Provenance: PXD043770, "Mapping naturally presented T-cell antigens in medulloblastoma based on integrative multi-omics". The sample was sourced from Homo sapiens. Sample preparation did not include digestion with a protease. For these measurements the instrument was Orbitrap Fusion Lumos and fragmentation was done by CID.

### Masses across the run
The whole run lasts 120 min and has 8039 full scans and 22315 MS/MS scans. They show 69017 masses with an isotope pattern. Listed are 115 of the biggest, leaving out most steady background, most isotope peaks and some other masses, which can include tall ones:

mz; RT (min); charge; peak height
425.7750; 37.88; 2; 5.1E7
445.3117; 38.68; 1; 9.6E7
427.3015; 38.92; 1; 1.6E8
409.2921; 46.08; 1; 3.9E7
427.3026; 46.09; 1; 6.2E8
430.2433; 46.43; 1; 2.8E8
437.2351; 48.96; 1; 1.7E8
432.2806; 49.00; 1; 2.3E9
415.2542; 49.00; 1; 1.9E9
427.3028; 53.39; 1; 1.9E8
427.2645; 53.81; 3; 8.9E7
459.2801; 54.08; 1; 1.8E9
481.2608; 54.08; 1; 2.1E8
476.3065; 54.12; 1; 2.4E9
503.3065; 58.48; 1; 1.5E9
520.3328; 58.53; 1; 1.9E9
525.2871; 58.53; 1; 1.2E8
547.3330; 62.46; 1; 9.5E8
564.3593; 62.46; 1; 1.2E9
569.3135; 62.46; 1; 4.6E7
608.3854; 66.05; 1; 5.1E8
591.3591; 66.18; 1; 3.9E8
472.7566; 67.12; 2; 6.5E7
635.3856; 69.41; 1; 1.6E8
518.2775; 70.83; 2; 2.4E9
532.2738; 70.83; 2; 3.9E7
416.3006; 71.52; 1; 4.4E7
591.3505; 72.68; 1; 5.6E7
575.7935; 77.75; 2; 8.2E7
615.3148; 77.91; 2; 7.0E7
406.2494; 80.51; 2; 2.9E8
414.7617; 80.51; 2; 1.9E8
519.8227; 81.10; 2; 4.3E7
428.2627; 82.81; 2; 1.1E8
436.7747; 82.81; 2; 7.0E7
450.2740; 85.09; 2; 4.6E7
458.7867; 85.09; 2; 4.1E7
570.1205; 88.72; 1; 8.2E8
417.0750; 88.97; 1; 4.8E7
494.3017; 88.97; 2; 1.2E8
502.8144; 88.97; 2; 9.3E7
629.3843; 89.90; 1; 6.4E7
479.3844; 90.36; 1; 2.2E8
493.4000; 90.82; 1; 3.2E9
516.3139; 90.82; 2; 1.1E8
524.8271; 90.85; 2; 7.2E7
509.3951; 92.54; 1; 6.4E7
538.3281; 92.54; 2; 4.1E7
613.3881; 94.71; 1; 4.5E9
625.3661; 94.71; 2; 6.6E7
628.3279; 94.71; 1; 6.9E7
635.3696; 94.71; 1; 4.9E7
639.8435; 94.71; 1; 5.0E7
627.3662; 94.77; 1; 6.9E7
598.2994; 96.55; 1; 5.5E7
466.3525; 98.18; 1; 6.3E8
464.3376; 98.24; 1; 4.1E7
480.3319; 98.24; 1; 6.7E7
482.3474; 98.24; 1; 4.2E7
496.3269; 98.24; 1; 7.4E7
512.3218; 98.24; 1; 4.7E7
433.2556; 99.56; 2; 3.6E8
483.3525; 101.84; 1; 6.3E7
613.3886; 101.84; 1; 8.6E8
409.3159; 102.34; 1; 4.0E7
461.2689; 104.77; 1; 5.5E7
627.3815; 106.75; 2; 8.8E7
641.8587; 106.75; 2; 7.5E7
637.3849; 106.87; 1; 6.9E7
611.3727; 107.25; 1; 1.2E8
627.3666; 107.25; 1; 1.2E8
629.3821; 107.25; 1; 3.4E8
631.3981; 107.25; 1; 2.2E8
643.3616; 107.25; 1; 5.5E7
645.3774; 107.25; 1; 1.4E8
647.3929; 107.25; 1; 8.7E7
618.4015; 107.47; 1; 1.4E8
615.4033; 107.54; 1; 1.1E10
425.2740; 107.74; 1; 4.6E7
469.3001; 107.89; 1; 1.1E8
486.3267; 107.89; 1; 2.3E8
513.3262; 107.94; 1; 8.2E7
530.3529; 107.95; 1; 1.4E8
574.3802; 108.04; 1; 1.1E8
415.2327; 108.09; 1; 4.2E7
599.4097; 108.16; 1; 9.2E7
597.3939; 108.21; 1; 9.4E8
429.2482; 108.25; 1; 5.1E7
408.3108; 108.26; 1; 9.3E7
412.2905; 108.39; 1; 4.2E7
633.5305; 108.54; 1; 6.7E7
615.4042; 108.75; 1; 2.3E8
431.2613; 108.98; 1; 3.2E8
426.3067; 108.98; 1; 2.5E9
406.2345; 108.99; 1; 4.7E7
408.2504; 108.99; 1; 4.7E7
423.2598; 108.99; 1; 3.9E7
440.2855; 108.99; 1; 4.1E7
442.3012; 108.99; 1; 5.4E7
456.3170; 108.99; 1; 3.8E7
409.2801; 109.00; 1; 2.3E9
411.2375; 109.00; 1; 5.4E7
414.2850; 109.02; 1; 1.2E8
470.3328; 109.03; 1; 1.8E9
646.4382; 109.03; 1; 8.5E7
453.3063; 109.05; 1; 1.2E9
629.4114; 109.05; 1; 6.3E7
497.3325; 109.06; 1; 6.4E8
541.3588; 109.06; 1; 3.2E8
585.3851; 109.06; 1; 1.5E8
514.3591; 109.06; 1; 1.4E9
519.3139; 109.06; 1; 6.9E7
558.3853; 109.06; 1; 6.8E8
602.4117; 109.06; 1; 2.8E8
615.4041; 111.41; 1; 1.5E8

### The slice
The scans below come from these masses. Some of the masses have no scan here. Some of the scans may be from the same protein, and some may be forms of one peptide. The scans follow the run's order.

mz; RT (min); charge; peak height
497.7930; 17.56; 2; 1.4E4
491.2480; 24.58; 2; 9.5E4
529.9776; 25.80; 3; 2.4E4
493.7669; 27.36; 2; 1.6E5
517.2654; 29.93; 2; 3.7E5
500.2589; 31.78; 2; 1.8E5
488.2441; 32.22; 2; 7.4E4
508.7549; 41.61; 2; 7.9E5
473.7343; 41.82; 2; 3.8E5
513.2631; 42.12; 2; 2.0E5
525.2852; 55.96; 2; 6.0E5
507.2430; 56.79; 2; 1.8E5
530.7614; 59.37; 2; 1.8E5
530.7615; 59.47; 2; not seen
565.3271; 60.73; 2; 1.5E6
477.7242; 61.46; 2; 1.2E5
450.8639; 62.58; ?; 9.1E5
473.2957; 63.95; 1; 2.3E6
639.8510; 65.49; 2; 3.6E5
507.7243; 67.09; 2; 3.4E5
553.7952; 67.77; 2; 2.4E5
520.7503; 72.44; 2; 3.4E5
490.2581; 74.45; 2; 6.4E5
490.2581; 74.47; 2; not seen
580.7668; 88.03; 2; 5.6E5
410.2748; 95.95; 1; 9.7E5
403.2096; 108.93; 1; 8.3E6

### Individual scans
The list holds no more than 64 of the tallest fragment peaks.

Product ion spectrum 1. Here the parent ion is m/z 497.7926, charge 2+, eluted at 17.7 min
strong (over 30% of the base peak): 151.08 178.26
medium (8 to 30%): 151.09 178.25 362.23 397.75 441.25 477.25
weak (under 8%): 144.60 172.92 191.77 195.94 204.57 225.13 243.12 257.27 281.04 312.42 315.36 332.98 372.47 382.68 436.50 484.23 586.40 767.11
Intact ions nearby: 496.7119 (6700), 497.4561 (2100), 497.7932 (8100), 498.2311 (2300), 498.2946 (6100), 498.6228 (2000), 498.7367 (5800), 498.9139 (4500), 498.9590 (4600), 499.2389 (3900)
Ion assignments: no ion series assigned
Candidate: none found

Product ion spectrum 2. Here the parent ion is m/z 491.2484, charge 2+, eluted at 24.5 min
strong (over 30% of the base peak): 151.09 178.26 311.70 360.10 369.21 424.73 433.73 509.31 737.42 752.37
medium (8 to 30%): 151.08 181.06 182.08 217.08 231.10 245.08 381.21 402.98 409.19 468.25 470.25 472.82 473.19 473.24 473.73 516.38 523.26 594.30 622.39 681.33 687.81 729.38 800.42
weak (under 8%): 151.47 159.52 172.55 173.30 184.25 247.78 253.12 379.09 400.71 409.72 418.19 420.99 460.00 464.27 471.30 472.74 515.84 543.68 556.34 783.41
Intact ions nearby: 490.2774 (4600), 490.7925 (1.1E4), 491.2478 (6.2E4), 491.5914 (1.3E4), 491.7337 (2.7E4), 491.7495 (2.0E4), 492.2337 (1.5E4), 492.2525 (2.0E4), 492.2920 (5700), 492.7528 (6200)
Ion assignments: 182.08 = y1 +Y; 253.12 = y2 +A; 381.21 = y3 +K; 509.31 = y4 +K; 622.39 = y5 +L; 311.70 = y5++; 737.42 = y6 +D; 369.21 = y6++; 433.73 = y7++ +E; 245.08 = b2 +DE; 360.10 = b3 +D; 473.19 = b4 +L; 729.38 = b6 +KK; 800.42 = b7 +A; 400.71 = b7++; 424.73 = y7-H2O++; 217.08 = a2
Candidate: DEDLKKAY (60%) / DEDIKKAY (35%)
Apparently also in the isolation window: TEASASNRF, charge 2, m/z 491.73; its peaks: 231.10 = b2; 523.26 = y4; 594.30 = y5; 681.33 = y6; 752.37 = y7

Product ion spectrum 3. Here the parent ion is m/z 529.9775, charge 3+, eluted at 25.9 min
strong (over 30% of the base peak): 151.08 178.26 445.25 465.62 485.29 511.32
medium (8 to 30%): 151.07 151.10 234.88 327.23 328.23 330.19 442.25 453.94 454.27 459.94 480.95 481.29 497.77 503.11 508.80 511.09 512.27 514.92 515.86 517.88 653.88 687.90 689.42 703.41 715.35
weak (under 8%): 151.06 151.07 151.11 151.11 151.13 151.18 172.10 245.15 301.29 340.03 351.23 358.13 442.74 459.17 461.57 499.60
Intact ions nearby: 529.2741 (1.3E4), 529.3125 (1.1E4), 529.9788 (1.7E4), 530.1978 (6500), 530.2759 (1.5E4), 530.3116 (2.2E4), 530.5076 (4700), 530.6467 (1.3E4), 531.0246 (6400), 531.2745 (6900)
Ion assignments: no ion series assigned
Candidate: none found

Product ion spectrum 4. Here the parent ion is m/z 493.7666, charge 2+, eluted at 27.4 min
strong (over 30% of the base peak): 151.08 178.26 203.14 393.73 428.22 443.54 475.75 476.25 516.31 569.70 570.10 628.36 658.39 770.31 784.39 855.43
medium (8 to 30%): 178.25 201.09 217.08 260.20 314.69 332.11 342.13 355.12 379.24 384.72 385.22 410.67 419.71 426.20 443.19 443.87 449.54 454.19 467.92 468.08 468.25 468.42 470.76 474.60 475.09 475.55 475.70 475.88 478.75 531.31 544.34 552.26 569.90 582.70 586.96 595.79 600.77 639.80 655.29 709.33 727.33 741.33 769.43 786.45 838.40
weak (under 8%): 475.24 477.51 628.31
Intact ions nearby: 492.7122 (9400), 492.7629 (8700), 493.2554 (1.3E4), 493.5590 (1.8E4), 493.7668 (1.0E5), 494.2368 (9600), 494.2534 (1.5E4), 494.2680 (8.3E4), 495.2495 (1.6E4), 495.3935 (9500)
Ion assignments: 203.14 = y2 +AL; 544.34 = y6; 658.39 = y7 +N; 786.45 = y8 +Q; 393.73 = y8++; 201.09 = b2 +AE; 443.19 = b4 +QN; 628.31 = b6 +GK; 784.39 = b8 +GV; 855.43 = b9 +A; 428.22 = b9++; 769.43 = y8-NH3; 838.40 = b9-NH3; 419.71 = b9-NH3++
Candidate: AEQNGKGVAL (99%)

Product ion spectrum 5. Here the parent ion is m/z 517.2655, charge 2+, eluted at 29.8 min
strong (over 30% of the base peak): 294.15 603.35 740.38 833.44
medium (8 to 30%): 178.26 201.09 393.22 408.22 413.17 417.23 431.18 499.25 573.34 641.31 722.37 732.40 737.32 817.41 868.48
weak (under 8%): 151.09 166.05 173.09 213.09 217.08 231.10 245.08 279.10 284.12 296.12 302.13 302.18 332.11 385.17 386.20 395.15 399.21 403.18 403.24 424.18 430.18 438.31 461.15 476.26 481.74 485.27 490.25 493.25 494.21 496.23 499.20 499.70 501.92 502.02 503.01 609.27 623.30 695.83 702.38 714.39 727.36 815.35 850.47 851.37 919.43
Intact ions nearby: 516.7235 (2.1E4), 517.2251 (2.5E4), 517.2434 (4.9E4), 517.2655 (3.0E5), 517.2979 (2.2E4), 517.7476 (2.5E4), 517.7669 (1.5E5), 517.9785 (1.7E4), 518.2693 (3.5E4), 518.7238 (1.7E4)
Ion assignments: 166.05 = y1 +M(+15.99); 294.15 = y2 +K; 393.22 = y3 +V; 603.35 = y5 +PI; 302.18 = y5++; 732.40 = y6 +E; 833.44 = y7 +T; 417.23 = y7++; 481.74 = y8++ +E; 201.09 = b2 +AE; 302.13 = b3 +T; 431.18 = b4 +E; 641.31 = b6 +PI; 740.38 = b7 +V; 868.48 = b8 +K; 714.39 = y6-H2O; 408.22 = y7-H2O++; 284.12 = b3-H2O; 413.17 = b4-H2O; 623.30 = b6-H2O; 722.37 = b7-H2O; 850.47 = b8-H2O; 173.09 = a2; 403.18 = a4; 213.09 = internal ET-H2O; 231.10 = internal ET; 438.31 = internal PIVK
Candidate: AETEPIVKM(+15.99) (99%)
Apparently also in the isolation window: SEDEPTRSL, charge 2, m/z 517.24; its peaks: 217.08 = b2; 332.11 = b3; 461.15 = b4; 573.34 = y5; 702.38 = y6; 815.35 = b7; 817.41 = y7

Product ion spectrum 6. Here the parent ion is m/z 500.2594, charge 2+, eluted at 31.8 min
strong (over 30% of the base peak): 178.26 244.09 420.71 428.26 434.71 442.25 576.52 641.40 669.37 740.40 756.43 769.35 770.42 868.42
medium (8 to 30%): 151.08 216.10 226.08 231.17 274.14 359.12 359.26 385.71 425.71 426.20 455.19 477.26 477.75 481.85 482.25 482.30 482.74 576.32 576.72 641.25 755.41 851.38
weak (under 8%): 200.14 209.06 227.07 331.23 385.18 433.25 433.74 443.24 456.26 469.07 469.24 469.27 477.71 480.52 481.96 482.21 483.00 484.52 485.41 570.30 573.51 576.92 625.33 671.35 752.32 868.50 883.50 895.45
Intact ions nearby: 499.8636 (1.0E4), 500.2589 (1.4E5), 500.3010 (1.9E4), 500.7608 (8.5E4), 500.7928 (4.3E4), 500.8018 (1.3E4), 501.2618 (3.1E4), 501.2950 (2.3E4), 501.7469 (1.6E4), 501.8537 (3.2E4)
Ion assignments: 231.17 = y2 +VI; 359.26 = y3 +K; 641.40 = y6 +PNA; 756.43 = y7 +D; 443.24 = y8++ +E; 244.09 = b2 +NE; 359.12 = b3 +D; 641.25 = b6 +PNA; 769.35 = b7 +K; 385.18 = b7++; 868.42 = b8 +V; 434.71 = b8++; 226.08 = b2-H2O; 227.07 = b2-NH3; 752.32 = b7-NH3; 425.71 = b8-H2O++; 426.20 = b8-NH3++; 216.10 = a2; 200.14 = internal AK
Candidate: NEDPNAKVI (98%)
Apparently also in the isolation window: RENVAVAKL, charge 2, m/z 500.30; its peaks: 331.23 = y3; 570.30 = b5; 669.37 = b6; 740.40 = b7; 868.50 = b8

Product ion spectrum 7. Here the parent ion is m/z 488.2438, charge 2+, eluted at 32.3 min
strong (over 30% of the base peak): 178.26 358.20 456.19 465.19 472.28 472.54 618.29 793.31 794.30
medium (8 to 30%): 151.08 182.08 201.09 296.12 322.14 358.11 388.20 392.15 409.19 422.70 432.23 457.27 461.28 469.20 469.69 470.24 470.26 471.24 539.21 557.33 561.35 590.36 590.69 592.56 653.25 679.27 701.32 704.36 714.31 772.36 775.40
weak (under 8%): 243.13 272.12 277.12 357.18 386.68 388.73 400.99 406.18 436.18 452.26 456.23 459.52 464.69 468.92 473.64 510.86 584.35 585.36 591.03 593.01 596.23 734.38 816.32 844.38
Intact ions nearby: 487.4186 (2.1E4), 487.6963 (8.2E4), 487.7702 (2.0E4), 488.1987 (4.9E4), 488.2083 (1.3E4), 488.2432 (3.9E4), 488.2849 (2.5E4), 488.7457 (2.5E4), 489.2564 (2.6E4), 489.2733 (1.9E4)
Ion assignments: 358.20 = y3 +PEL; 557.33 = y5 +KA; 704.36 = y6 +M(+15.99); 775.40 = y7 +A; 388.20 = y7++; 201.09 = b2 +AE; 272.12 = b3 +A; 618.29 = b6 +M(+15.99)KA; 844.38 = b8 +PE; 422.70 = b8++; 243.13 = y2-H2O
Candidate: AEAM(+15.99)KAPEL (90%)

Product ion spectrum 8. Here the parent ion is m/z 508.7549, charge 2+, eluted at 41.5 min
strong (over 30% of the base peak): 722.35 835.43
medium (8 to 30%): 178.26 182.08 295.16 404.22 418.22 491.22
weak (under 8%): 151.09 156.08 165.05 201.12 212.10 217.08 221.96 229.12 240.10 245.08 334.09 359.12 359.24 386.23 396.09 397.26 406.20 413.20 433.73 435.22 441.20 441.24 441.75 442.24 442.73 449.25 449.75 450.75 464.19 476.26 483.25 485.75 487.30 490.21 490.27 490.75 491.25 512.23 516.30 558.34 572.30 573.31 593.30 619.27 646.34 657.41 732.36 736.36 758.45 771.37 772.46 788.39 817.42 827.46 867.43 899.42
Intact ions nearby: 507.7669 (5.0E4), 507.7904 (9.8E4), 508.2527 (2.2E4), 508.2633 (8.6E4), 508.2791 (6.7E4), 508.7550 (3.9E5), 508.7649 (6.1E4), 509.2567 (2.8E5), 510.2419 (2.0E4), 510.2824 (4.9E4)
Ion assignments: 182.08 = y1 +Y; 295.16 = y2 +L; 788.39 = y6; 229.12 = b2 +VE; 593.30 = b5 +QHV; 722.35 = b6 +E; 835.43 = b7 +L; 418.22 = b7++; 406.20 = y3-H2O; 771.37 = y6-NH3; 899.42 = y7-H2O; 817.42 = b7-H2O; 201.12 = a2
Candidate: VEQHVELY (99%)
Apparently also in the isolation window: DENFILKH, charge 2, m/z 508.26; its peaks: 156.08 = y1; 245.08 = b2; 359.12 = b3; 397.26 = y3; 619.27 = b5; 657.41 = y5; 732.36 = b6

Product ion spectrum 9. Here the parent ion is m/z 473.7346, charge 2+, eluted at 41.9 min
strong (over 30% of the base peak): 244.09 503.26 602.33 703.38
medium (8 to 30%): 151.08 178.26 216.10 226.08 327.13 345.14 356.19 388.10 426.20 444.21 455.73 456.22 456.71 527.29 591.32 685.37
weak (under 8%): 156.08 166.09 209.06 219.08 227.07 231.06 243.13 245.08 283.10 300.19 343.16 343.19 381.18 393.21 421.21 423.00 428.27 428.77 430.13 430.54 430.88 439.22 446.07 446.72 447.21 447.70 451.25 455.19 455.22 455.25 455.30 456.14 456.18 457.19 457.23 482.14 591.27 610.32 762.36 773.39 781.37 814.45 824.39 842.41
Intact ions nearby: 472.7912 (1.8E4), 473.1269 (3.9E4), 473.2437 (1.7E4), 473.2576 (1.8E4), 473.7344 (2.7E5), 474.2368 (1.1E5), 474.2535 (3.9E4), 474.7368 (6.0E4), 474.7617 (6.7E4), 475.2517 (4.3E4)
Ion assignments: 156.08 = y1 +H; 356.19 = y3 +TV; 503.26 = y4 +F; 602.33 = y5 +V; 703.38 = y6 +T; 244.09 = b2 +NE; 345.14 = b3 +T; 444.21 = b4 +V; 591.27 = b5 +F; 685.37 = y6-H2O; 343.19 = y6-H2O++; 226.08 = b2-H2O; 227.07 = b2-NH3; 327.13 = b3-H2O; 426.20 = b4-H2O; 773.39 = b7-H2O; 216.10 = a2
Candidate: NETVFTVH (99%)

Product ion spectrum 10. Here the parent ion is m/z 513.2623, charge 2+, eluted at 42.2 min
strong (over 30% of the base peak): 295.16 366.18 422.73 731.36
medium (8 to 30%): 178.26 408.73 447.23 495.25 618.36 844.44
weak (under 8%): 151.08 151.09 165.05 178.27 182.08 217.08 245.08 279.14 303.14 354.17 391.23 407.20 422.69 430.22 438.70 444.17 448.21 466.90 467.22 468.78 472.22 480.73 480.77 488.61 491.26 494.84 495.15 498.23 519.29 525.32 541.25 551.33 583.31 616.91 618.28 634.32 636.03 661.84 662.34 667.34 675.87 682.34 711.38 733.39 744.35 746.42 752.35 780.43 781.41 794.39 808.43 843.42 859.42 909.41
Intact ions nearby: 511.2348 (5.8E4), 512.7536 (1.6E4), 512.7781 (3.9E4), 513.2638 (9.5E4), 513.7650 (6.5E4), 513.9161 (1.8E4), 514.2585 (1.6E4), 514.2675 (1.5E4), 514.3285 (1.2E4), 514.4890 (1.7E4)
Ion assignments: no ion series assigned
Candidate: unidentified

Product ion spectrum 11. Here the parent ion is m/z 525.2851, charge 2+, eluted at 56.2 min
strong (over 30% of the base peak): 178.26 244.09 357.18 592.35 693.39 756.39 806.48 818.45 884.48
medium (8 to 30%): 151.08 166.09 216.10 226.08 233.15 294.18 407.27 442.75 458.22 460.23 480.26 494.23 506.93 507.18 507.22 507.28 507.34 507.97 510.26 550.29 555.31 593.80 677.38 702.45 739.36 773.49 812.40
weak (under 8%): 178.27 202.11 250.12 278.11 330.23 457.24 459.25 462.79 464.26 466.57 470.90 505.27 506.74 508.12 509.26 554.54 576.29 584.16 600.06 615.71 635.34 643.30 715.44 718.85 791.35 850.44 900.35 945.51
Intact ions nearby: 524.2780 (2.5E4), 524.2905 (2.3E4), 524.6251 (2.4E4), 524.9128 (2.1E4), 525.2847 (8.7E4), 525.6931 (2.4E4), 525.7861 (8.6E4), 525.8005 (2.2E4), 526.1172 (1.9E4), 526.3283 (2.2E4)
Ion assignments: 166.09 = y1 +F; 294.18 = y2 +K; 407.27 = y3 +I; 592.35 = y5 +GQ; 693.39 = y6 +T; 806.48 = y7 +I; 244.09 = b2 +NE; 357.18 = b3 +I; 458.22 = b4 +T; 643.30 = b6 +GQ; 756.39 = b7 +I; 884.48 = b8 +K; 442.75 = b8++; 226.08 = b2-H2O; 739.36 = b7-NH3; 216.10 = a2
Candidate: NEITGQIKF (99%)

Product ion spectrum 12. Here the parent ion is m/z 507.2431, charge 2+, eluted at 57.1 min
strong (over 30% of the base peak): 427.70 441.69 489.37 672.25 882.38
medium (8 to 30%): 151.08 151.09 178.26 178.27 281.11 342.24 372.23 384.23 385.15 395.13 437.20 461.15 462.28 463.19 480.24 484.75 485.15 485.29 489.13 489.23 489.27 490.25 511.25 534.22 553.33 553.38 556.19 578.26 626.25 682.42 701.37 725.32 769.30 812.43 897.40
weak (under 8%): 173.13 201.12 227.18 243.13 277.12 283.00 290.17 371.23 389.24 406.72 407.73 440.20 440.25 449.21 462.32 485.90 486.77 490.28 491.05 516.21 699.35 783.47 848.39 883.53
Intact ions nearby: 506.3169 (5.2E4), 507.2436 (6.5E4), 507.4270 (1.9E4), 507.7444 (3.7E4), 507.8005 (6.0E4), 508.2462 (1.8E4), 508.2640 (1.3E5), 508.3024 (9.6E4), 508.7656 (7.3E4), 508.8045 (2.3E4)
Ion assignments: 342.24 = y3 +PLL; 553.33 = y5 +PN; 461.15 = b4; 672.25 = b6 +PN; 769.30 = b7 +P; 882.38 = b8 +L; 227.18 = y2-H2O
Candidate: SEEDPNPLL (99%)

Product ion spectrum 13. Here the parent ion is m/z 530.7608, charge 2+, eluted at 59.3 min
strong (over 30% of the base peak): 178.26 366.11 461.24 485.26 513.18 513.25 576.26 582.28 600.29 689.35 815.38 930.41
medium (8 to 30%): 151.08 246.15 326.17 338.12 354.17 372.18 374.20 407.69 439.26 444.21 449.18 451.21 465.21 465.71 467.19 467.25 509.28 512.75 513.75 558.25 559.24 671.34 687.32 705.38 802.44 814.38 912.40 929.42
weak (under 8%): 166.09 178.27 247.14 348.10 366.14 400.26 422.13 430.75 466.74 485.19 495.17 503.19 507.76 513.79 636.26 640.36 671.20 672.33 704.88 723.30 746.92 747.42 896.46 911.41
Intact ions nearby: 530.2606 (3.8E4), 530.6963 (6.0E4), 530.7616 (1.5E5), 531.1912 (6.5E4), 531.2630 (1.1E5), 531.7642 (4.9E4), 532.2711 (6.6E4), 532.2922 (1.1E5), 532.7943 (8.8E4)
Ion assignments: 246.15 = y2 +NL; 374.20 = y3 +Q; 461.24 = y4 +S; 576.26 = y5 +D; 689.35 = y6 +L; 372.18 = b3 +EEI; 485.26 = b4 +L; 600.29 = b5 +D; 687.32 = b6 +S; 815.38 = b7 +Q; 929.42 = b8 +N; 444.21 = y4-NH3; 558.25 = y5-H2O; 559.24 = y5-NH3; 671.34 = y6-H2O; 354.17 = b3-H2O; 467.25 = b4-H2O; 582.28 = b5-H2O; 911.41 = b8-H2O; 912.40 = b8-NH3
Candidate: EEILDSQNL (99%)

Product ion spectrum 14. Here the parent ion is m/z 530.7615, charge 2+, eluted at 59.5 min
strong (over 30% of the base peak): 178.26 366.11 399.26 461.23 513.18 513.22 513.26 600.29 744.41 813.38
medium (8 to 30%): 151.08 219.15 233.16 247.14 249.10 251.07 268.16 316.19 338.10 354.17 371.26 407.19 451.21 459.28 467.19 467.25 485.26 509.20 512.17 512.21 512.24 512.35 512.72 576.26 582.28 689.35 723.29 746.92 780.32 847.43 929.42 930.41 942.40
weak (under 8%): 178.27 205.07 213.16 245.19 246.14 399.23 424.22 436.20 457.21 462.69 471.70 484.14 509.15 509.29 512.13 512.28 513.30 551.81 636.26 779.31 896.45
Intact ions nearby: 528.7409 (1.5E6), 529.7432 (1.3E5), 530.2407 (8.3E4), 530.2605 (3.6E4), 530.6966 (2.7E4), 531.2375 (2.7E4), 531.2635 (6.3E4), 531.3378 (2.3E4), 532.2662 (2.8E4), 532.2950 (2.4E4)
The same precursor as scan 13 and at about the same time. Recurring here: that scan's b4, b5, b8, y2, y4, y5 and y6.
Ion assignments: 246.14 = y2 +NL; 461.23 = y4 +SQ; 576.26 = y5 +D; 689.35 = y6 +L; 485.26 = b4; 600.29 = b5 +D; 929.42 = b8 +SQN; 354.17 = b3-H2O; 467.25 = b4-H2O; 582.28 = b5-H2O
Candidate: EEILDSQNL (99%)

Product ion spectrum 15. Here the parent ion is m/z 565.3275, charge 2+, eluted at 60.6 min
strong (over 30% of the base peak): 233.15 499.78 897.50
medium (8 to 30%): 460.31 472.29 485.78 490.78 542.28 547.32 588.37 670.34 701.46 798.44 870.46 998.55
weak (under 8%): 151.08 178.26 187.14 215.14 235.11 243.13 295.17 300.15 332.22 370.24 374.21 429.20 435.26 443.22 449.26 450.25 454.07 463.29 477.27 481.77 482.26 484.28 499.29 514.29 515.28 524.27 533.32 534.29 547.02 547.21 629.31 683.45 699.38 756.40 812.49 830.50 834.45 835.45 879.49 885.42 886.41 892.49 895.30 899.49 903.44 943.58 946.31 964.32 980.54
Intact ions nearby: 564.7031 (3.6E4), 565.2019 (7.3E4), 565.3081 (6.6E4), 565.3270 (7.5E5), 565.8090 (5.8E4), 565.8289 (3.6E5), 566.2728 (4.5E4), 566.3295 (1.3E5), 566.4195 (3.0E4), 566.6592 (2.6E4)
Ion assignments: 233.15 = y2 +TI; 332.22 = y3 +V; 460.31 = y4 +K; 588.37 = y5 +Q; 701.46 = y6 +L; 830.50 = y7 +E; 943.58 = y8 +I; 472.29 = y8++; 300.15 = b3 +GEI; 429.20 = b4 +E; 542.28 = b5 +L; 670.34 = b6 +Q; 798.44 = b7 +K; 897.50 = b8 +V; 449.26 = b8++; 998.55 = b9 +T; 499.78 = b9++; 215.14 = y2-H2O; 683.45 = y6-H2O; 812.49 = y7-H2O; 463.29 = y8-H2O++; 524.27 = b5-H2O; 879.49 = b8-H2O; 980.54 = b9-H2O; 490.78 = b9-H2O++; 514.29 = a5; 243.13 = internal EI; 370.24 = internal LQK; 484.28 = internal IELQ; 499.29 = internal ELQK
Candidate: GEIELQKVTI (99%)
Apparently also in the isolation window: IIM(+15.99)PHNIYL, charge 2, m/z 565.31; its peaks: 295.17 = y2; 374.21 = b3; 756.40 = y6; 835.45 = b7; 903.44 = y7

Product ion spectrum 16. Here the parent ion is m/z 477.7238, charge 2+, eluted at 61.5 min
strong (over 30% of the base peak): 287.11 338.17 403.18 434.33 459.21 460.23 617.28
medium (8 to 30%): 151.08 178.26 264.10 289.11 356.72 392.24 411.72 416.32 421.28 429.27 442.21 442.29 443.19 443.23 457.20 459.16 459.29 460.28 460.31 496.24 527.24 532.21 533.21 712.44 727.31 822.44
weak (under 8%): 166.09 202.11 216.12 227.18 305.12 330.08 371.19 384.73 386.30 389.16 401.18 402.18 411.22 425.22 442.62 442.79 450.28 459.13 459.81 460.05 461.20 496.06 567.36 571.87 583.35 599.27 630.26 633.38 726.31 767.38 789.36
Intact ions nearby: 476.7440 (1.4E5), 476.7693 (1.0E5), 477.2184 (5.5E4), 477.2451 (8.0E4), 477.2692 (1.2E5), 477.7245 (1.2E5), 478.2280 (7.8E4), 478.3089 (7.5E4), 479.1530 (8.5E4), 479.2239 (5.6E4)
Ion assignments: 166.09 = y1 +F; 338.17 = y3 +AT; 496.24 = y5 +GT; 459.21 = b4; 617.28 = b6 +GT; 789.36 = b8 +AT; 599.27 = b6-H2O
Candidate: DETLGTATF (90%)

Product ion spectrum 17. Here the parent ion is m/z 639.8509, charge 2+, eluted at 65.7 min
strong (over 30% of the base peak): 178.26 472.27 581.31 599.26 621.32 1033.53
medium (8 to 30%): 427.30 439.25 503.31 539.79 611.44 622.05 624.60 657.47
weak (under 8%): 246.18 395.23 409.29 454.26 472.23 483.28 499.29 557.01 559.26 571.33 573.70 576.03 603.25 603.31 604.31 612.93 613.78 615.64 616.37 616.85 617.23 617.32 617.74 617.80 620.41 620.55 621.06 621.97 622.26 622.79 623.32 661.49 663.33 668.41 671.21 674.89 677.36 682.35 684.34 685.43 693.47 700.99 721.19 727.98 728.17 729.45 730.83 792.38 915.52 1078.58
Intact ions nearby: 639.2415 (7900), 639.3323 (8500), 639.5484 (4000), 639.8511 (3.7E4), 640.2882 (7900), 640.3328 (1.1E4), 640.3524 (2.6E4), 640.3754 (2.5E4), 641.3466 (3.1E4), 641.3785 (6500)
Ion assignments: 246.18 = y2 +KV; 616.37 = y5 +ELQ; 729.45 = y6 +I; 915.52 = y8 +GE; 1078.58 = y9 +Y; 539.79 = y9++; 663.33 = b6; 792.38 = b7 +E; 1033.53 = b9 +LQ; 581.31 = b10++ +K
Candidate: SLYGEIELQKV (99%)

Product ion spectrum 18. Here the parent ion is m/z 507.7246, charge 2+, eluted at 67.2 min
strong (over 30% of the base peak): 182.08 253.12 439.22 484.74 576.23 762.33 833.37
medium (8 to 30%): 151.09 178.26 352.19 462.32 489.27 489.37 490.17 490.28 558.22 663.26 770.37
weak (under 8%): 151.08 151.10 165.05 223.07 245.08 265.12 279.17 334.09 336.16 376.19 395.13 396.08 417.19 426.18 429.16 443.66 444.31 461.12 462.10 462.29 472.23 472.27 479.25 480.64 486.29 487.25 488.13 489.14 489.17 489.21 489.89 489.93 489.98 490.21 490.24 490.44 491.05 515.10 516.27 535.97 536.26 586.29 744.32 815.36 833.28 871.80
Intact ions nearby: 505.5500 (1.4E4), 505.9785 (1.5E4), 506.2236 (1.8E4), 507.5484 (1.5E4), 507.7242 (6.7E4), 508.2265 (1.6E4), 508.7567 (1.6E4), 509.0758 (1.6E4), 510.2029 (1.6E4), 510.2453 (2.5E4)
Ion assignments: 182.08 = y1 +Y; 253.12 = y2 +A; 352.19 = y3 +V; 439.22 = y4 +S; 586.29 = y5 +F; 770.37 = y7 +PS; 245.08 = b2 +DE; 429.16 = b4 +PS; 576.23 = b5 +F; 663.26 = b6 +S; 762.33 = b7 +V; 833.37 = b8 +A; 558.22 = b5-H2O; 744.32 = b7-H2O; 815.36 = b8-H2O
Candidate: DEPSFSVAY (99%)

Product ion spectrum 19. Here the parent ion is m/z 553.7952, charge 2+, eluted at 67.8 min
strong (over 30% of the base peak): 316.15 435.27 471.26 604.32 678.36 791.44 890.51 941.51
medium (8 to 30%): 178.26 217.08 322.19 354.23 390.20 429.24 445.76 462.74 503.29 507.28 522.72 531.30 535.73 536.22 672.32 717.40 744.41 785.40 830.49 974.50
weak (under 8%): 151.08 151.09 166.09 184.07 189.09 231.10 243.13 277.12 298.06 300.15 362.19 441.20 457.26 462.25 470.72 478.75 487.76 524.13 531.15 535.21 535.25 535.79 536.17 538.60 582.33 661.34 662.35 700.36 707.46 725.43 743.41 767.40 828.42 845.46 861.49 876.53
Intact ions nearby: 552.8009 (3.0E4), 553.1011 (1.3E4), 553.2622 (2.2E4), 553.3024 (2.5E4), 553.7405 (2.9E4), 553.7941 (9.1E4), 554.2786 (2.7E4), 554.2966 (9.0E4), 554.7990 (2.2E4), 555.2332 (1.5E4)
Ion assignments: 166.09 = y1 +F; 322.19 = y2 +R; 435.27 = y3 +L; 678.36 = y5 +QD; 791.44 = y6 +L; 890.51 = y7 +V; 445.76 = y7++; 217.08 = b2 +SE; 316.15 = b3 +V; 429.24 = b4 +L; 672.32 = b6 +QD; 785.40 = b7 +L; 941.51 = b8 +R; 471.26 = b8++; 661.34 = y5-NH3; 767.40 = b7-H2O; 462.25 = b8-H2O++; 462.74 = b8-NH3++; 189.09 = a2
Candidate: SEVLQDLRF (99%)

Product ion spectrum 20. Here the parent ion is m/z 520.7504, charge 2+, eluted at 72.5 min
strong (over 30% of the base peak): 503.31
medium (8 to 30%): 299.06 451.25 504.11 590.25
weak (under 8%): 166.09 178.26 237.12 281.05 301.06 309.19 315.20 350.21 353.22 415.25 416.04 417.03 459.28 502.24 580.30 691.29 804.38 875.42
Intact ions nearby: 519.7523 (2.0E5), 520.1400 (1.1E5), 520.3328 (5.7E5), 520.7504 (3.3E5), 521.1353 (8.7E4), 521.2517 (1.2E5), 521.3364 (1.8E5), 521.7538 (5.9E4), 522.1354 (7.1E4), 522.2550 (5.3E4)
Ion assignments: 166.09 = y1 +F; 237.12 = y2 +A; 350.21 = y3 +I; 451.25 = y4 +T; 580.30 = y5 +E; 590.25 = b5; 691.29 = b6 +T; 804.38 = b7 +I; 875.42 = b8 +A
Candidate: AEPYETIAF (99%)

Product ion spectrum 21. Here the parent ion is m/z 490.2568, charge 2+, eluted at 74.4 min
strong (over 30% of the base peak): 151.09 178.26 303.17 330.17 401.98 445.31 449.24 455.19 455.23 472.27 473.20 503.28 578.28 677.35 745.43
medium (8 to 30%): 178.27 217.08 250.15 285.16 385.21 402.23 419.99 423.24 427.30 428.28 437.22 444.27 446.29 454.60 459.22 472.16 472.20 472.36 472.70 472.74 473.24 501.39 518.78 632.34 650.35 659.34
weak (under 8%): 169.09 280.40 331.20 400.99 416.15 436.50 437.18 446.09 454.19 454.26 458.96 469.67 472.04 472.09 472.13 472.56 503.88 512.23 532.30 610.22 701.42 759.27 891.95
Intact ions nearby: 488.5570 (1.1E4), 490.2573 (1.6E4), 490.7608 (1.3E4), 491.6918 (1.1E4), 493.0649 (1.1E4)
Ion assignments: 303.17 = y3 +NGI; 402.23 = y4 +V; 503.28 = y5 +T; 650.35 = y6 +F; 217.08 = b2 +SE; 330.17 = b3 +I; 578.28 = b5 +FT; 677.35 = b6 +V; 285.16 = y3-H2O; 385.21 = y4-NH3; 632.34 = y6-H2O; 745.43 = y7-H2O; 459.22 = b4-H2O; 659.34 = b6-H2O
Candidate: SEIFTVNGI (99%)

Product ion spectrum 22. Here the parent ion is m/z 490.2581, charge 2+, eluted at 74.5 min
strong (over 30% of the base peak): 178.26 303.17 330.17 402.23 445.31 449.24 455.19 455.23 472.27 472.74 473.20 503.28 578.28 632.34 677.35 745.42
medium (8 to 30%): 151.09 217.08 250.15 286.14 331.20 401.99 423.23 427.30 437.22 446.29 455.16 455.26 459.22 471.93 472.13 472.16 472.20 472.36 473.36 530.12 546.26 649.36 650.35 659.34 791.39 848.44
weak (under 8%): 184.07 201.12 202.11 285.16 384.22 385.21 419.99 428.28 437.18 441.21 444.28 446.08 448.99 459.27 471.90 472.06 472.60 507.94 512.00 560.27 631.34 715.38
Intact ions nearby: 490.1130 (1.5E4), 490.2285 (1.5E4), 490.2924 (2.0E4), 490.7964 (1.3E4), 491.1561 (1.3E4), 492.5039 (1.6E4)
The same precursor as scan 21 and at about the same time. Recurring here: scan 21's b2, b3, b5, b6, y3, y4, y5 and y6.
Ion assignments: 303.17 = y3 +NGI; 402.23 = y4 +V; 503.28 = y5 +T; 650.35 = y6 +F; 217.08 = b2 +SE; 330.17 = b3 +I; 578.28 = b5 +FT; 677.35 = b6 +V; 791.39 = b7 +N; 285.16 = y3-H2O; 286.14 = y3-NH3; 384.22 = y4-H2O; 385.21 = y4-NH3; 632.34 = y6-H2O; 745.42 = y7-H2O; 459.22 = b4-H2O; 560.27 = b5-H2O; 659.34 = b6-H2O; 649.36 = a6
Candidate: SEIFTVNGI (99%)

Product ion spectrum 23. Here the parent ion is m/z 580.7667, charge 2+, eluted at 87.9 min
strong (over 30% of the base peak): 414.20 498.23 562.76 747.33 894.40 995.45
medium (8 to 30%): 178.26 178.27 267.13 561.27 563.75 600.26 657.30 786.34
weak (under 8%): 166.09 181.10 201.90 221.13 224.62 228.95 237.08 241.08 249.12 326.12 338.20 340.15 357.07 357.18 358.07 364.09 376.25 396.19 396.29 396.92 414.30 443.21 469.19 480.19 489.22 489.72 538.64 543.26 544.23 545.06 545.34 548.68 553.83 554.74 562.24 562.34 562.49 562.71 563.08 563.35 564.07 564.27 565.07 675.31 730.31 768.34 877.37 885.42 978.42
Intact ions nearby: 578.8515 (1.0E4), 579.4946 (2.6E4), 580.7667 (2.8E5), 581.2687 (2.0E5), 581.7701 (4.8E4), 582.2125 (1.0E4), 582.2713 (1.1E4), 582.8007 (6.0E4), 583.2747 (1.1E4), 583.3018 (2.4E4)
Ion assignments: 166.09 = y1 +F; 267.13 = y2 +T; 414.20 = y3 +F; 561.27 = y4 +F; 675.31 = y5 +N; 357.18 = b3 +QEV; 600.26 = b5 +EN; 747.33 = b6 +F; 894.40 = b7 +F; 995.45 = b8 +T; 249.12 = y2-H2O; 396.19 = y3-H2O; 543.26 = y4-H2O; 657.30 = y5-H2O; 786.34 = y6-H2O; 885.42 = y7-H2O; 241.08 = b2-NH3; 340.15 = b3-NH3; 469.19 = b4-NH3; 730.31 = b6-NH3; 877.37 = b7-NH3; 978.42 = b8-NH3
Candidate: QEVENFFTF (99%)

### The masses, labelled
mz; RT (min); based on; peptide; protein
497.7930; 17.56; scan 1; unassigned; -
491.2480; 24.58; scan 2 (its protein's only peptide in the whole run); DEDLKKAY (I or L uncertain); DNAJB12 (or a close relative) (rests on one peptide)
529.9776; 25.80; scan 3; unassigned; -
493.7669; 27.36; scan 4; AEQNGKGVAL; EIF4G3
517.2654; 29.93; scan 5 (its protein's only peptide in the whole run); AETEPIVKM(+15.99); EIF3E (rests on one peptide)
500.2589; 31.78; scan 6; NEDPNAKVI; KIF13A
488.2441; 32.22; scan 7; AEAM(+15.99)KAPEL; KIF13A
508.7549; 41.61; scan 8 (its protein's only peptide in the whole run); VEQHVELY; TGFB1 (rests on one peptide)
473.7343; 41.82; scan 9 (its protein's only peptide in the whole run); NETVFTVH; AMBRA1 (rests on one peptide)
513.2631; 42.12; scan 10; unassigned; -
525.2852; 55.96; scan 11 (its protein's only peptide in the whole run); NEITGQIKF; UFSP2 (rests on one peptide)
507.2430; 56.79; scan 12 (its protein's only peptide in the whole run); SEEDPNPLL; ARRDC2 (rests on one peptide)
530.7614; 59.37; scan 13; EEILDSQNL; EIF4G3
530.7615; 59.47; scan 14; EEILDSQNL; EIF4G3
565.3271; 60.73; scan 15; GEIELQKVTI; ADGRG7
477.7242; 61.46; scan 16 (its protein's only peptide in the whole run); DETLGTATF; PLA2G4A (rests on one peptide)
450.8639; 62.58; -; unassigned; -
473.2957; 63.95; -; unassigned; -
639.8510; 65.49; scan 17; SLYGEIELQKV; ADGRG7
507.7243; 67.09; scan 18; DEPSFSVAY; EIF4G3
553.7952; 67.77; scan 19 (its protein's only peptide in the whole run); SEVLQDLRF; REX1BD (rests on one peptide)
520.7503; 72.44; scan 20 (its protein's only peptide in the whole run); AEPYETIAF; SF3A2 (rests on one peptide)
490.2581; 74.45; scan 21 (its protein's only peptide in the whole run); SEIFTVNGI; CD84 (rests on one peptide)
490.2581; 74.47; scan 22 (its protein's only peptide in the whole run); SEIFTVNGI; CD84 (rests on one peptide)
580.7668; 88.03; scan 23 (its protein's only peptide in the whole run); QEVENFFTF; MICU1 (rests on one peptide)
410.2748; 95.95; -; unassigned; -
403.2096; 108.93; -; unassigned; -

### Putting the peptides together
- Scans 4, 13, 14 and 18: 3 peptides of Eukaryotic translation initiation factor 4 gamma 3 (EIF4G3, O43432). These scans cover residues 482-490, 801-809 and 1556-1565 of its 1585 residues.
- Scans 6 and 7: 2 peptides of Kinesin-like protein KIF13A (KIF13A, Q9H1H9). These scans cover residues 359-367 and 384-392 of its 1805 residues.
- Scans 15 and 17: 2 peptides of Adhesion G-protein coupled receptor G7 (ADGRG7, Q96K78). These scans cover residues 124-136 of its 797 residues.